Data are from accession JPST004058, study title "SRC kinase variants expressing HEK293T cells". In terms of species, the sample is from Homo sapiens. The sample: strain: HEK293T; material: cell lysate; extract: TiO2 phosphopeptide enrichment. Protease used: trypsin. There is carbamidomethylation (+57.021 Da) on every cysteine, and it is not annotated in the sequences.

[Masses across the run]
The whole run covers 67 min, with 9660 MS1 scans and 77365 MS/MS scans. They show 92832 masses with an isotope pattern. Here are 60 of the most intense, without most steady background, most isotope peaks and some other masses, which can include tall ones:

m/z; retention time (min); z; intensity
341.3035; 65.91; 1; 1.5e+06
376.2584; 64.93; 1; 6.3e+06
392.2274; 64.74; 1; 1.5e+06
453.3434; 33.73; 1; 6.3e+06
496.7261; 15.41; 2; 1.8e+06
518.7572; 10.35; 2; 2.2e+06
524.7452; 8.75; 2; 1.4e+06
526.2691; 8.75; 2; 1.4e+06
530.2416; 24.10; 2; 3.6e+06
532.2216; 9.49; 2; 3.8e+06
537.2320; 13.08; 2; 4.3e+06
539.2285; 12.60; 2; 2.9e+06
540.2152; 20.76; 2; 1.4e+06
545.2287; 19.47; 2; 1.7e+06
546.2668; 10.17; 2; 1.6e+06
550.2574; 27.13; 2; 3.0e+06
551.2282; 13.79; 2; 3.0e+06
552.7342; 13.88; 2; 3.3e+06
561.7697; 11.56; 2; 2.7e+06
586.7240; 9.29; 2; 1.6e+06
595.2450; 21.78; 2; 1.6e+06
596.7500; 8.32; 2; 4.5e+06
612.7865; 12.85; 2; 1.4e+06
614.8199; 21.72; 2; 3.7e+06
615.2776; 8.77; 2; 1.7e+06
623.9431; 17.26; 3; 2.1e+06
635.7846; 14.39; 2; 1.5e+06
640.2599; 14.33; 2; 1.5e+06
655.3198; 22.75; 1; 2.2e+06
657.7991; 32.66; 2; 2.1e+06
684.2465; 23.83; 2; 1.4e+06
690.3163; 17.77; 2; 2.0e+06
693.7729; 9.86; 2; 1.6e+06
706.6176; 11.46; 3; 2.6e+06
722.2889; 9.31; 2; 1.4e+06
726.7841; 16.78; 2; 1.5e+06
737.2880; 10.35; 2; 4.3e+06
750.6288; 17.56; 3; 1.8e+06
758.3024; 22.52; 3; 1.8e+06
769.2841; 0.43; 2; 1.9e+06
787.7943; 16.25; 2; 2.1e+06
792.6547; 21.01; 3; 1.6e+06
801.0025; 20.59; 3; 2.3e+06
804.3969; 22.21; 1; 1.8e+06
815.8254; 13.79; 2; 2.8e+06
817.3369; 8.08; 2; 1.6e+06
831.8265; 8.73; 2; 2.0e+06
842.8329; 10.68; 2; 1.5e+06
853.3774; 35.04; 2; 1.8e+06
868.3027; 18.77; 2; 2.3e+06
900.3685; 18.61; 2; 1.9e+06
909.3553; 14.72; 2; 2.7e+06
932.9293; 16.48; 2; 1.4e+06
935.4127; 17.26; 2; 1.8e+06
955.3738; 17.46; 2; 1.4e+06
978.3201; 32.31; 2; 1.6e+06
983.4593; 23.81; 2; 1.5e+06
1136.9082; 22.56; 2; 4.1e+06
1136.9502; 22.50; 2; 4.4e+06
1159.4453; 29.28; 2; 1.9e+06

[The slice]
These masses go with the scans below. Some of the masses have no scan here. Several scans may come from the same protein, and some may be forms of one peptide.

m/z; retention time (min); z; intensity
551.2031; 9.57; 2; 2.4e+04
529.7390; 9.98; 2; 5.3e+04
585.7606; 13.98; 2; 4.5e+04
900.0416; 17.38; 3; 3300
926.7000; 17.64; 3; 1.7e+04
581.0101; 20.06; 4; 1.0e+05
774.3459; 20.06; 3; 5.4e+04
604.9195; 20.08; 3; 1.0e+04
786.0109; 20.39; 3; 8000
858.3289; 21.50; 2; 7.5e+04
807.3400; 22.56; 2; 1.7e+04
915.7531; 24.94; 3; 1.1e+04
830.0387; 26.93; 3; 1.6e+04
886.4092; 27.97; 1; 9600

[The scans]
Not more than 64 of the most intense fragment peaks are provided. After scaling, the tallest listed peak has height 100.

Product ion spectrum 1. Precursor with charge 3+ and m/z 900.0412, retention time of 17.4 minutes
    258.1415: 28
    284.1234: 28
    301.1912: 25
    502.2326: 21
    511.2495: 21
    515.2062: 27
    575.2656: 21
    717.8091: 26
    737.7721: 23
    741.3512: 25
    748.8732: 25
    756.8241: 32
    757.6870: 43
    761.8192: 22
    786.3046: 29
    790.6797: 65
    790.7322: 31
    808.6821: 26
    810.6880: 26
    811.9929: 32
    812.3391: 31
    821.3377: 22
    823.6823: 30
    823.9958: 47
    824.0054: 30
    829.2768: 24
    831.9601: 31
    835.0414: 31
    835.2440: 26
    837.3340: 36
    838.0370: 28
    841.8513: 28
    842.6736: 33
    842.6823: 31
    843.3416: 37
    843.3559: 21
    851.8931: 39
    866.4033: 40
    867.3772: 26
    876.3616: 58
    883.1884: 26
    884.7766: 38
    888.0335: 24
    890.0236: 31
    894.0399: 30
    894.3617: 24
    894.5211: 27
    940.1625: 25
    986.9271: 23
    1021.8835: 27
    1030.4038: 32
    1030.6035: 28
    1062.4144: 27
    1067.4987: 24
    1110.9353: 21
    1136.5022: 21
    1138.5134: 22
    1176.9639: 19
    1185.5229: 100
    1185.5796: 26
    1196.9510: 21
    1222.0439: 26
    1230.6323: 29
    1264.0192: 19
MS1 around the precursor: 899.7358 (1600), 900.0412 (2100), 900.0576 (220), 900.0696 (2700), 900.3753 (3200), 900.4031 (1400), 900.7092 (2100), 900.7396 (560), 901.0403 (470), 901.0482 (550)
Proposed sequence: ATGPPSQNSNIGTGRGS[Phospho]EGDCSPEDK, probability 35%; alternatively ATGPPSQNSNIGTGRGSEGDCS[Phospho]PEDK, probability 15%; alternatively ATGPPSQNSNIGT[Phospho]GRGSEGDCSPEDK, probability 5%
Fragment assignments for the leading candidate: 511.2495 b6; 575.2656 y5; 842.6736 y24^3; 867.3772 p-H3PO4^3; 876.3616 y25^3; 894.0399 p-H2O^3; 894.3617 p-NH3^3; 1021.8835 y19-NH3^2; 1030.4038 y19^2; 1062.4144 b21^2; 1067.4987 b11

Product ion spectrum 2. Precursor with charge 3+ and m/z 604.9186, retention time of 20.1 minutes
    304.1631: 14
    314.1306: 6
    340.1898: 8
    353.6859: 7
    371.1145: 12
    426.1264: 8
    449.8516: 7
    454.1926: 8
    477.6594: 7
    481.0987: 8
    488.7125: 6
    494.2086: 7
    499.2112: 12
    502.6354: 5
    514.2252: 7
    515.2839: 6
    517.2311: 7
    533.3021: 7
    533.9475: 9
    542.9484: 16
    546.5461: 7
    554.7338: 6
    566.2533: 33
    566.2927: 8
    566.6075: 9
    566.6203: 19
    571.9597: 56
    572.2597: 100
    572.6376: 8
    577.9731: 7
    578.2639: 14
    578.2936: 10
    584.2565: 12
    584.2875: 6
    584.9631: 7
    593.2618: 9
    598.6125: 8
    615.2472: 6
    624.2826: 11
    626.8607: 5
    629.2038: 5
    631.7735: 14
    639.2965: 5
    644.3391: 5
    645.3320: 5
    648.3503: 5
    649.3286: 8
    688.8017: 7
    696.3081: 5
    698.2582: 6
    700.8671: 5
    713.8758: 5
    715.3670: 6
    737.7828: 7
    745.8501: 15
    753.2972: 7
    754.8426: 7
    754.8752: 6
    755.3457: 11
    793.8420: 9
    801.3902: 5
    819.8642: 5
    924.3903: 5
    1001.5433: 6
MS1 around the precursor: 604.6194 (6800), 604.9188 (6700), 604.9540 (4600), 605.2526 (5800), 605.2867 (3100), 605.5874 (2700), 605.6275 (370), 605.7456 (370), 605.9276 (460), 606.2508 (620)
Proposed sequence: PEIEDVGS[Phospho]DEEEEKK, probability 40%
Fragment assignments: 340.1898 b3; 515.2839 y4-H2O; 533.3021 y4; 566.2533 b5-H2O; 572.2597 p-H3PO4^3; 584.2565 b5; 615.2472 y10^2; 644.3391 y5-H2O; 793.8420 y13^2; 924.3903 b9-H3PO4

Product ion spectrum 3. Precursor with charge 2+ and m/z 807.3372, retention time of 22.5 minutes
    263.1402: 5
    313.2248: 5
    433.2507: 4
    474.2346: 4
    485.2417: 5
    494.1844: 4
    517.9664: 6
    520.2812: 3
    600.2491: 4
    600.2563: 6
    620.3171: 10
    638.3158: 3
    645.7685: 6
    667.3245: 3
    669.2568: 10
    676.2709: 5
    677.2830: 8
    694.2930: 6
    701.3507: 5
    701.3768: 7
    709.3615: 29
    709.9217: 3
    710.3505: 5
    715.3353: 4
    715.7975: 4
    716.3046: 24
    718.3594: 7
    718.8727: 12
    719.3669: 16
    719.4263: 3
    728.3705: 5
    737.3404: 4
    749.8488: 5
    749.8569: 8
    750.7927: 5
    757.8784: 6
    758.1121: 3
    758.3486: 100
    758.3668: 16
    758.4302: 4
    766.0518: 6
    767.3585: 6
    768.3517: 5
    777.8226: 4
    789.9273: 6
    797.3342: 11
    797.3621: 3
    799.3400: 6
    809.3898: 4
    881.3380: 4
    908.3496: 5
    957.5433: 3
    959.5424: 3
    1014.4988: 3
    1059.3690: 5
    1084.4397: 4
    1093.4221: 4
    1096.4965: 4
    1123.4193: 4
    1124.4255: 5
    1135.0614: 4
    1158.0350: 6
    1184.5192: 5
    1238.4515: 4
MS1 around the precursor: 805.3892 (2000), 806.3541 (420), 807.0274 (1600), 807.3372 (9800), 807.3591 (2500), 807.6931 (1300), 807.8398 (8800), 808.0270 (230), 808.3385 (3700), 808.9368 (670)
Proposed sequence: IYRS[Phospho]QS[Phospho]PHYFR, probability 90%; alternatively IY[Phospho]RSQS[Phospho]PHYFR, probability 10%
Fragment assignments for the leading candidate: 433.2507 b3; 485.2417 y3; 600.2563 b4; 669.2568 y9^2; 719.3669 y5; 750.7927 y10^2; 758.3486 p-H3PO4^2; 797.3342 b6-H3PO4

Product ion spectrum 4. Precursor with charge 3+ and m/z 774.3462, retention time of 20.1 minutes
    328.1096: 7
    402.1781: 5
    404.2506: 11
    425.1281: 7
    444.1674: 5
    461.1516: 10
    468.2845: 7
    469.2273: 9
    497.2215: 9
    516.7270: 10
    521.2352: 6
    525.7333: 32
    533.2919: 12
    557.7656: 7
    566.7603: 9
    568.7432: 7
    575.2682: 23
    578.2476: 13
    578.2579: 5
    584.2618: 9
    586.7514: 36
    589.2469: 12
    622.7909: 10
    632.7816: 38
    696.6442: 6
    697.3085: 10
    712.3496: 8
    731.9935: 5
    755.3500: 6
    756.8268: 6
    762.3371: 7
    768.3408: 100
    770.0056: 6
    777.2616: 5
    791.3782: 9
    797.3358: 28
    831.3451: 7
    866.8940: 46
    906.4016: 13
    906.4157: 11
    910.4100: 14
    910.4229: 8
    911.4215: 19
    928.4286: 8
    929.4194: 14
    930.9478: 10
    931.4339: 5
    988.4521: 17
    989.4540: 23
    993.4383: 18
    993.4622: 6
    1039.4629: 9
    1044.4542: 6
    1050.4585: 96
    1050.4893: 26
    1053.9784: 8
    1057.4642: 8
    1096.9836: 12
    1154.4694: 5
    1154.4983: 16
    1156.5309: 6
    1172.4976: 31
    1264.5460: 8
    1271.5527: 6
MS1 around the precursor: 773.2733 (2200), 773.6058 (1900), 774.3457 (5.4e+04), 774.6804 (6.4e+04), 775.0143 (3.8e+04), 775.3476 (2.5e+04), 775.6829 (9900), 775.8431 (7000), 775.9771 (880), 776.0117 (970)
Proposed sequence: ESEDKPEIEDVGSDEEEEKK, probability 99%
Fragment assignments: 404.2506 y3; 461.1516 b4; 468.2845 KPEI internal; 469.2273 PEIE internal; 497.2215 y8^2; 516.7270 y9-H2O^2; 525.7333 y9^2; 533.2919 y4; 566.7603 y10-NH3^2; 575.2682 y10^2; 586.7514 b10^2; 589.2469 b5; 632.7816 y11^2; 697.3085 y12^2; 756.8268 b14-H2O^2; 768.3408 p-H2O^3; 791.3782 y6; 797.3358 b7-H2O; 866.8940 y15^2; 906.4016 y7; 910.4100 b8-H2O; 928.4286 b8; 930.9478 y16^2; 988.4521 y17^2; 993.4383 y8; 1039.4629 b9-H2O; 1044.4542 y18-NH3^2; 1050.4585 y9; 1057.4642 b9; 1172.4976 b10; 1264.5460 y11; 1271.5527 b11

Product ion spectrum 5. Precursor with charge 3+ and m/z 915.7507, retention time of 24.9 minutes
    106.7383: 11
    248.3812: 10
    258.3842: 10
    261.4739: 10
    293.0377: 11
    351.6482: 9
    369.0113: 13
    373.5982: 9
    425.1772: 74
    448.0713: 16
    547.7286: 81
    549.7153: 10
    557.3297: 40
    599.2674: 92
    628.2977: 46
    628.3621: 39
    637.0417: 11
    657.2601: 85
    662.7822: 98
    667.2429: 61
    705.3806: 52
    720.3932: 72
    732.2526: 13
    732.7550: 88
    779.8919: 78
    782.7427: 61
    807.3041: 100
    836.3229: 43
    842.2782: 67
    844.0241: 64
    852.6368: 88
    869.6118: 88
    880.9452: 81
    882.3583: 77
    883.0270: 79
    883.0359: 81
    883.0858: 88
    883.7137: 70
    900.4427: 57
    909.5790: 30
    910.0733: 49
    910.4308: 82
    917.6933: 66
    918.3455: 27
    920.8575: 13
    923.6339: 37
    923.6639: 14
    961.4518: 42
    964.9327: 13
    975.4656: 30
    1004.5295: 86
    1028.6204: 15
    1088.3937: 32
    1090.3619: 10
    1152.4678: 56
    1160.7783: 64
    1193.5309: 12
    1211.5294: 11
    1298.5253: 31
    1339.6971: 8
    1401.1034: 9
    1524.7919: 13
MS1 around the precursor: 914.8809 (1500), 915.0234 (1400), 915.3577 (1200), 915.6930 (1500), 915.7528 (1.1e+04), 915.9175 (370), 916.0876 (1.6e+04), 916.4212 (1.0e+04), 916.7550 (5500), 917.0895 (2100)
Proposed sequence: EKEEETKTSNGDLSDS[Phospho]TVSADPVVK, probability 20%; alternatively EKEEETKTSNGDLS[Phospho]DSTVSADPVVK, probability 15%; alternatively EKEEETKTSNGDLSDSTVS[Phospho]ADPVVK, probability 10%; alternatively EKEEETKTS[Phospho]NGDLSDSTVSADPVVK, probability 5%
Fragment assignments for the leading candidate: 557.3297 y5; 599.2674 y11^2; 628.3621 y6; 883.0858 p-H3PO4^3; 910.0733 p-NH3^3; 975.4656 b8; 1152.4678 b21^2

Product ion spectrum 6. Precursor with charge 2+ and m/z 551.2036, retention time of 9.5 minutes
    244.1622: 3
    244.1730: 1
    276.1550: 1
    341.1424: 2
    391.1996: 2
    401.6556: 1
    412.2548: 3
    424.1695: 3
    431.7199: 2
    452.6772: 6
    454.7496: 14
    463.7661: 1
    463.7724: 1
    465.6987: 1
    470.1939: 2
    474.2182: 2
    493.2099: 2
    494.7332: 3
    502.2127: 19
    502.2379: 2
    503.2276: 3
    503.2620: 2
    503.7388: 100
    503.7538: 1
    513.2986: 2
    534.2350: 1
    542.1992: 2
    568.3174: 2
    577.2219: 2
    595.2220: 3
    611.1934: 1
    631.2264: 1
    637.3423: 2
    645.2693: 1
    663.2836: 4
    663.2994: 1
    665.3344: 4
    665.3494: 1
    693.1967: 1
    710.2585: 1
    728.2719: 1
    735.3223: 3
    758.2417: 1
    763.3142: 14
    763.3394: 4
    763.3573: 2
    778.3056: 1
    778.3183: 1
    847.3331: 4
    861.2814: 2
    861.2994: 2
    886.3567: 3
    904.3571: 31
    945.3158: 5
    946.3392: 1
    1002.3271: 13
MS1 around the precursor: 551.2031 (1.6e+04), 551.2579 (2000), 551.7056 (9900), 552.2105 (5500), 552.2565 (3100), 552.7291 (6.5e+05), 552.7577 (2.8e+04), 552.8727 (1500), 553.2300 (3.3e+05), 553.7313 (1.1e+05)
Proposed sequence: VGS[Phospho]DEEEEK, probability 99%
Fragment assignments: 276.1550 y2; 341.1424 b4-H3PO4; 424.1695 y7-H3PO4^2; 452.6772 y8-H3PO4^2; 470.1939 b5-H3PO4; 502.2127 p-H3PO4^2; 534.2350 y4; 542.1992 p-H2O^2; 645.2693 y5-H2O; 663.2836 y5; 728.2719 b7-H3PO4; 778.3056 y6; 847.3331 y7-H3PO4; 904.3571 y8-H3PO4; 945.3158 y7; 1002.3271 y8

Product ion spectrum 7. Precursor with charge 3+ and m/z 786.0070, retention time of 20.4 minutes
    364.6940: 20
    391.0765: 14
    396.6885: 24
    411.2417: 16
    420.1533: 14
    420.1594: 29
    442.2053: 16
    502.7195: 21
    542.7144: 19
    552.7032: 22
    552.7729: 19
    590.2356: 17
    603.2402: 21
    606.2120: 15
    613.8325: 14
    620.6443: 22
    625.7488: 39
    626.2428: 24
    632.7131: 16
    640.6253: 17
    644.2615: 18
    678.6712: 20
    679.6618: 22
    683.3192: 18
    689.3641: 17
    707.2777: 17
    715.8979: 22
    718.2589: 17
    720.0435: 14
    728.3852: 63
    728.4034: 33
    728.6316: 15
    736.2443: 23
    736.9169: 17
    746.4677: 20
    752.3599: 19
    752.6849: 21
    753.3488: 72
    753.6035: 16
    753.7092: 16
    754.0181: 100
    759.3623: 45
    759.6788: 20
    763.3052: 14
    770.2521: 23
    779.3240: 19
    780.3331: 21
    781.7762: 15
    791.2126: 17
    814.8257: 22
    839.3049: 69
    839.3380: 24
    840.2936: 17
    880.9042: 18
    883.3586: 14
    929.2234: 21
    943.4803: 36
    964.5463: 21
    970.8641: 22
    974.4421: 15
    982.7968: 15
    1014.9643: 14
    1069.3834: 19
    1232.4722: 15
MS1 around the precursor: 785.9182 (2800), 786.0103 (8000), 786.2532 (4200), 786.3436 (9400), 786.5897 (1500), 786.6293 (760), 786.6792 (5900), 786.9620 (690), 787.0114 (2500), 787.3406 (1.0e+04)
Proposed sequence: RSS[Phospho]AGGGGEPGEGAYSQPGYHVR, probability 35%; alternatively RS[Phospho]SAGGGGEPGEGAYSQPGYHVR, probability 30%
Fragment assignments for the leading candidate: 364.6940 y6^2; 411.2417 y3; 420.1533 b9^2; 552.7032 b12-H2O^2; 590.2356 b13^2; 625.7488 b14^2; 707.2777 b15^2; 728.3852 y6; 753.3488 p-H3PO4^3; 759.3623 y14^2; 780.3331 p-NH3^3; 814.8257 b17^2; 839.3049 b9; 880.9042 y17^2; 883.3586 b19-NH3^2; 943.4803 y8; 1232.4722 b14-H2O

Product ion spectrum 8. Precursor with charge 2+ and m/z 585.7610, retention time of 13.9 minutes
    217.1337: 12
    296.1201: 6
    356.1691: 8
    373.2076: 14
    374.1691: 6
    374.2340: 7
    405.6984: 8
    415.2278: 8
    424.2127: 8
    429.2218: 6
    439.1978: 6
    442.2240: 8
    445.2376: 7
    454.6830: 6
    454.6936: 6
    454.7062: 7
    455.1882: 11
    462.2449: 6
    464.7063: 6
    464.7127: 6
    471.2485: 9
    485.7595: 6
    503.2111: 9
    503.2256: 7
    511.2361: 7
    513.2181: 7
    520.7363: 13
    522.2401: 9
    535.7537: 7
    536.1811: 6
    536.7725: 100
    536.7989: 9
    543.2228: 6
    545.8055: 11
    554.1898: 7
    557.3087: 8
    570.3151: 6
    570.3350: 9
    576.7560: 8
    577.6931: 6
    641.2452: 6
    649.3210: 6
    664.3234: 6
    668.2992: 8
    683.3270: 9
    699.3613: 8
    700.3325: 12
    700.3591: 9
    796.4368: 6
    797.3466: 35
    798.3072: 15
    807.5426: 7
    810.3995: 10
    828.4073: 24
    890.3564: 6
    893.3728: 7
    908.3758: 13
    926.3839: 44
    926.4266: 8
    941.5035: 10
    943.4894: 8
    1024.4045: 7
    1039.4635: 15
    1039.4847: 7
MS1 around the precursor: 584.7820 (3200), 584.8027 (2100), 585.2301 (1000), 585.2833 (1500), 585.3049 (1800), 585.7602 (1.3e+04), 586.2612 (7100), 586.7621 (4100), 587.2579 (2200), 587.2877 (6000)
Proposed sequence: MLEEKS[Phospho]PEK, probability 99%
Fragment assignments: 217.1337 a2; 373.2076 y3; 374.1691 b3; 442.2240 y4-H3PO4; 454.6936 y7-H2O^2; 455.1882 y7-NH3^2; 471.2485 y8-H3PO4^2; 503.2111 b4; 511.2361 y8-H2O^2; 536.7725 p-H3PO4^2; 570.3151 y5-H3PO4; 576.7560 p-H2O^2; 668.2992 y5; 699.3613 y6-H3PO4; 700.3325 b6-H3PO4; 797.3466 y6; 798.3072 b6; 828.4073 y7-H3PO4; 908.3758 y7-H2O; 926.3839 y7; 926.4266 b8-H3PO4; 941.5035 y8-H3PO4; 1024.4045 b8; 1039.4635 y8

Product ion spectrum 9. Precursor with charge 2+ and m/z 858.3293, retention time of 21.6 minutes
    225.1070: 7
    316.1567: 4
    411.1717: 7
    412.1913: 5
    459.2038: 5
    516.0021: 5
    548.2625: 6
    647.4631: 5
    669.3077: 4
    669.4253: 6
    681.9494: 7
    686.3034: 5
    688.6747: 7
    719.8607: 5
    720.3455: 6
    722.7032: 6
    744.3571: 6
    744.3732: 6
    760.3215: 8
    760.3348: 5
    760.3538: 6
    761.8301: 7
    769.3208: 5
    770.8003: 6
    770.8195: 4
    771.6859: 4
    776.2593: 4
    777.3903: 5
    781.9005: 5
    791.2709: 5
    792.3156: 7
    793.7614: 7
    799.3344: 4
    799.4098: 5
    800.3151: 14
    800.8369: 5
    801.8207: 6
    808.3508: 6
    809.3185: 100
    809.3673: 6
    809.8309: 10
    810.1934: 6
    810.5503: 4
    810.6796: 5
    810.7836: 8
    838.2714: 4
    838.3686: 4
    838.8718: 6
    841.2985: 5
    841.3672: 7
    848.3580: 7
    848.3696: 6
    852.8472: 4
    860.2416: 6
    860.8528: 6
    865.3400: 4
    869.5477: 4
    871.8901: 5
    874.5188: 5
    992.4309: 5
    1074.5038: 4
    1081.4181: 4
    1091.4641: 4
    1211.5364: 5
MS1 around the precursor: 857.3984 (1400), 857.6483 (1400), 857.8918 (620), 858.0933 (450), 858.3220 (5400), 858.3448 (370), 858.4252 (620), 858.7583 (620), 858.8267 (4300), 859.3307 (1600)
Proposed sequence: S[Phospho]HWDDSTSDSELEK, probability 20%; alternatively SHWDDSTS[Phospho]DSELEK, probability 15%; alternatively SHWDDS[Phospho]TSDSELEK, probability 10%; alternatively SHWDDSTSDS[Phospho]ELEK, probability 5%
Fragment assignments for the leading candidate: 720.3455 y6; 776.2593 b13-H2O^2

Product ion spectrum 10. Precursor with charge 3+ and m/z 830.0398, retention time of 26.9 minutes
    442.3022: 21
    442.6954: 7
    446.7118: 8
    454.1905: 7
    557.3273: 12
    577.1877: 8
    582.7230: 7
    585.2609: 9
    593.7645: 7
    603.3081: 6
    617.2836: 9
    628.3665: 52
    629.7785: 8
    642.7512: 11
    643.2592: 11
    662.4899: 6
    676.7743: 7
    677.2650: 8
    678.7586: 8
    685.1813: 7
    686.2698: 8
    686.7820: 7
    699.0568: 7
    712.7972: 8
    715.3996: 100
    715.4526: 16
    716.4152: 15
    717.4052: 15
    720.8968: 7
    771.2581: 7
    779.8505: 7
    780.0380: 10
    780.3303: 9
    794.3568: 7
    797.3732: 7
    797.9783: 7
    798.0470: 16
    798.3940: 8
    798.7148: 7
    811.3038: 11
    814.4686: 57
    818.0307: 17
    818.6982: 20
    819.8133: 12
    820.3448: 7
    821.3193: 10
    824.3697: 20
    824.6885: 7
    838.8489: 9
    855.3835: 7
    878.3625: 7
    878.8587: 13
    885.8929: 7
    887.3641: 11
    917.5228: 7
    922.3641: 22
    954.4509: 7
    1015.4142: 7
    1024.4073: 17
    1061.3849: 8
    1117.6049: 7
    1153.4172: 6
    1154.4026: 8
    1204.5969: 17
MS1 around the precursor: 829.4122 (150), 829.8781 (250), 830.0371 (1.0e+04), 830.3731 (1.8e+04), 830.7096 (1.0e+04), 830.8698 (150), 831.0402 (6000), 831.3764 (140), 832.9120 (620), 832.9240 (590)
Proposed sequence: EEETKTS[Phospho]NGDLSDSTVSADPVVK, probability 60%; alternatively EEETKT[Phospho]SNGDLSDSTVSADPVVK, probability 15%; alternatively EEET[Phospho]KTSNGDLSDSTVSADPVVK, probability 10%
Fragment assignments for the leading candidate: 442.3022 y4; 557.3273 y5; 593.7645 b11-H3PO4^2; 617.2836 b5; 628.3665 y6; 642.7512 b11^2; 677.2650 b12-H2O^2; 686.2698 b12^2; 715.3996 y7; 797.3732 p-H3PO4^3; 814.4686 y8; 824.3697 p-NH3^3; 878.3625 b16-H2O^2; 878.8587 b16-H2O^2+i; 885.8929 y17^2; 887.3641 b16^2; 922.3641 b17-NH3^2; 1153.4172 b10-H2O; 1154.4026 b10-NH3; 1204.5969 y12

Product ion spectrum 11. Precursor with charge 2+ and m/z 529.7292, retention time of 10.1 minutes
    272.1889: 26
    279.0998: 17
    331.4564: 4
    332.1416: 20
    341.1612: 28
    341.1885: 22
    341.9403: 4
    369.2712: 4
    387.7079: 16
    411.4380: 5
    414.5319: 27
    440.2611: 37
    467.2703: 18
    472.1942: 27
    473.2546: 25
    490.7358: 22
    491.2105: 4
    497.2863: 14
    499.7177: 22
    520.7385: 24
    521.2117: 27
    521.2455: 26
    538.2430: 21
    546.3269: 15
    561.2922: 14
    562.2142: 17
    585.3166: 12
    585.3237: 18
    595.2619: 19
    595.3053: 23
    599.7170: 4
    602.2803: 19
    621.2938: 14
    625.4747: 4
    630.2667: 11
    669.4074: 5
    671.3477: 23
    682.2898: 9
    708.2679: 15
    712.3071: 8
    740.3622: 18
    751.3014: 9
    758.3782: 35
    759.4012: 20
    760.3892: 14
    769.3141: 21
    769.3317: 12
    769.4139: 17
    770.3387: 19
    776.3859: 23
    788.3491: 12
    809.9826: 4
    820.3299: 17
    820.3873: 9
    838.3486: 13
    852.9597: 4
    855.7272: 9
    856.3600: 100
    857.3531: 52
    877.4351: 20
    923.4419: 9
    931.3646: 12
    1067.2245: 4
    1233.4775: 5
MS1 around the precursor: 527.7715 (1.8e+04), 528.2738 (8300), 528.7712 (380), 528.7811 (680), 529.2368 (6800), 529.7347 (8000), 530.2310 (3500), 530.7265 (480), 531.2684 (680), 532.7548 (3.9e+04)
Proposed sequence: TTSSSGVS[Phospho]PR, probability 99%
Fragment assignments: 341.1885 y3-H3PO4; 440.2611 y4-H3PO4; 497.2863 y5-H3PO4; 521.2117 b6; 538.2430 y4; 595.2619 y5; 602.2803 b7-H2O; 671.3477 y7-H3PO4; 682.2898 y6; 751.3014 y7-H2O; 758.3782 y8-H3PO4; 769.3317 y7; 838.3486 y8-H2O; 856.3600 y8

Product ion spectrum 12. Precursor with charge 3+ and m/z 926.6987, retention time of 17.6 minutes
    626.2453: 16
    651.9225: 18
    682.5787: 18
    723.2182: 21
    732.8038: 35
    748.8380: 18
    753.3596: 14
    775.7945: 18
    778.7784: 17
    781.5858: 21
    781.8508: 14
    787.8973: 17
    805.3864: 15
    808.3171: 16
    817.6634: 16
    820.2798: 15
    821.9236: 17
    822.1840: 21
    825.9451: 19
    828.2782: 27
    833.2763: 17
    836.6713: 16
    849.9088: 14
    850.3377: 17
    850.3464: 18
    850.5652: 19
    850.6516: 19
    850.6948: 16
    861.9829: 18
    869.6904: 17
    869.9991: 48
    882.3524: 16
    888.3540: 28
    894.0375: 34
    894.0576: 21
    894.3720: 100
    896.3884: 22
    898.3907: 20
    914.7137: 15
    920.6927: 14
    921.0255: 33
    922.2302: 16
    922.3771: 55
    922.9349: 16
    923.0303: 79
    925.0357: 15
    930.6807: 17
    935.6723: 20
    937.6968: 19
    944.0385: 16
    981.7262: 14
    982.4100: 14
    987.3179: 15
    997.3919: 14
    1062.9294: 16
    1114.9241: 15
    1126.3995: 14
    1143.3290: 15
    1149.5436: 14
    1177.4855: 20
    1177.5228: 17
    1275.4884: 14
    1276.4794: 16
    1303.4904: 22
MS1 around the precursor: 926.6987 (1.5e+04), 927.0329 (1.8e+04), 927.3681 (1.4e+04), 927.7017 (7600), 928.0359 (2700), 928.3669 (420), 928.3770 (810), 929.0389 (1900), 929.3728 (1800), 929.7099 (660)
Proposed sequence: ATGPPSQNSNIGTGRGS[Phospho]EGDCS[Phospho]PEDK, probability 30%; alternatively ATGPPSQNSNIGT[Phospho]GRGSEGDCS[Phospho]PEDK, probability 10%; alternatively ATGPPSQNS[Phospho]NIGTGRGSEGDCS[Phospho]PEDK, probability 10%; alternatively ATGPPS[Phospho]QNSNIGTGRGSEGDCS[Phospho]PEDK, probability 5%
Fragment assignments for the leading candidate: 753.3596 b8; 778.7784 y14-H3PO4^2; 894.0375 p-H3PO4^3; 894.3720 p-H3PO4^3+i; 896.3884 b18^2; 920.6927 p-H2O^3; 921.0255 p-NH3^3; 982.4100 b20^2; 987.3179 y8; 1177.4855 y22-H3PO4^2; 1303.4904 y24^2

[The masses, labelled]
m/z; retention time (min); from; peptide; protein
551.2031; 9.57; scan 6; VGS[Phospho]DEEEEK; HSP90AA1 (or a close relative)
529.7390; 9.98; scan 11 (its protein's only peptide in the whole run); TTSSSGVS[Phospho]PR; DCAF10 (rests on one peptide)
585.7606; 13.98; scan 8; MLEEKS[Phospho]PEK; MAP1A
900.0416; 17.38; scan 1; ATGPPSQNSNIGTGRGS[Phospho]EGDCSPEDK (only a guess); GPATCH8, if the peptide is right
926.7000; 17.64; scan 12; ATGPPSQNSNIGTGRGS[Phospho]EGDCS[Phospho]PEDK (only a guess); GPATCH8, if the peptide is right
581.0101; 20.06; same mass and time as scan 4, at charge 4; ESEDKPEIEDVGSDEEEEKK; HSP90AA1
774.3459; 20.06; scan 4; ESEDKPEIEDVGSDEEEEKK; HSP90AA1
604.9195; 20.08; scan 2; PEIEDVGS[Phospho]DEEEEKK (only a guess); HSP90AA1 (or a close relative), if the peptide is right
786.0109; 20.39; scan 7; RSS[Phospho]AGGGGEPGEGAYSQPGYHVR (only a guess); ANKRD26, if the peptide is right
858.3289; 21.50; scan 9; S[Phospho]HWDDSTSDSELEK (only a guess); MAP1A, if the peptide is right
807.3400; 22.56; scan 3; IYRS[Phospho]QS[Phospho]PHYFR (site uncertain); GPATCH8
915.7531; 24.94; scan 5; EKEEETKTSNGDLSDS[Phospho]TVSADPVVK (only a guess); WASHC4, if the peptide is right
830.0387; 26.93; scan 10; EEETKTS[Phospho]NGDLSDSTVSADPVVK (site uncertain); WASHC4
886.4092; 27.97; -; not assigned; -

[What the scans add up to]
- Scans 4 and 6: 2 peptides of Heat shock protein HSP 90-alpha (HSP90AA1, P07900). These scans cover residues 251-270 of its 732 residues. 1 of the peptides could also come from a close relative. Scan 2 may belong here too.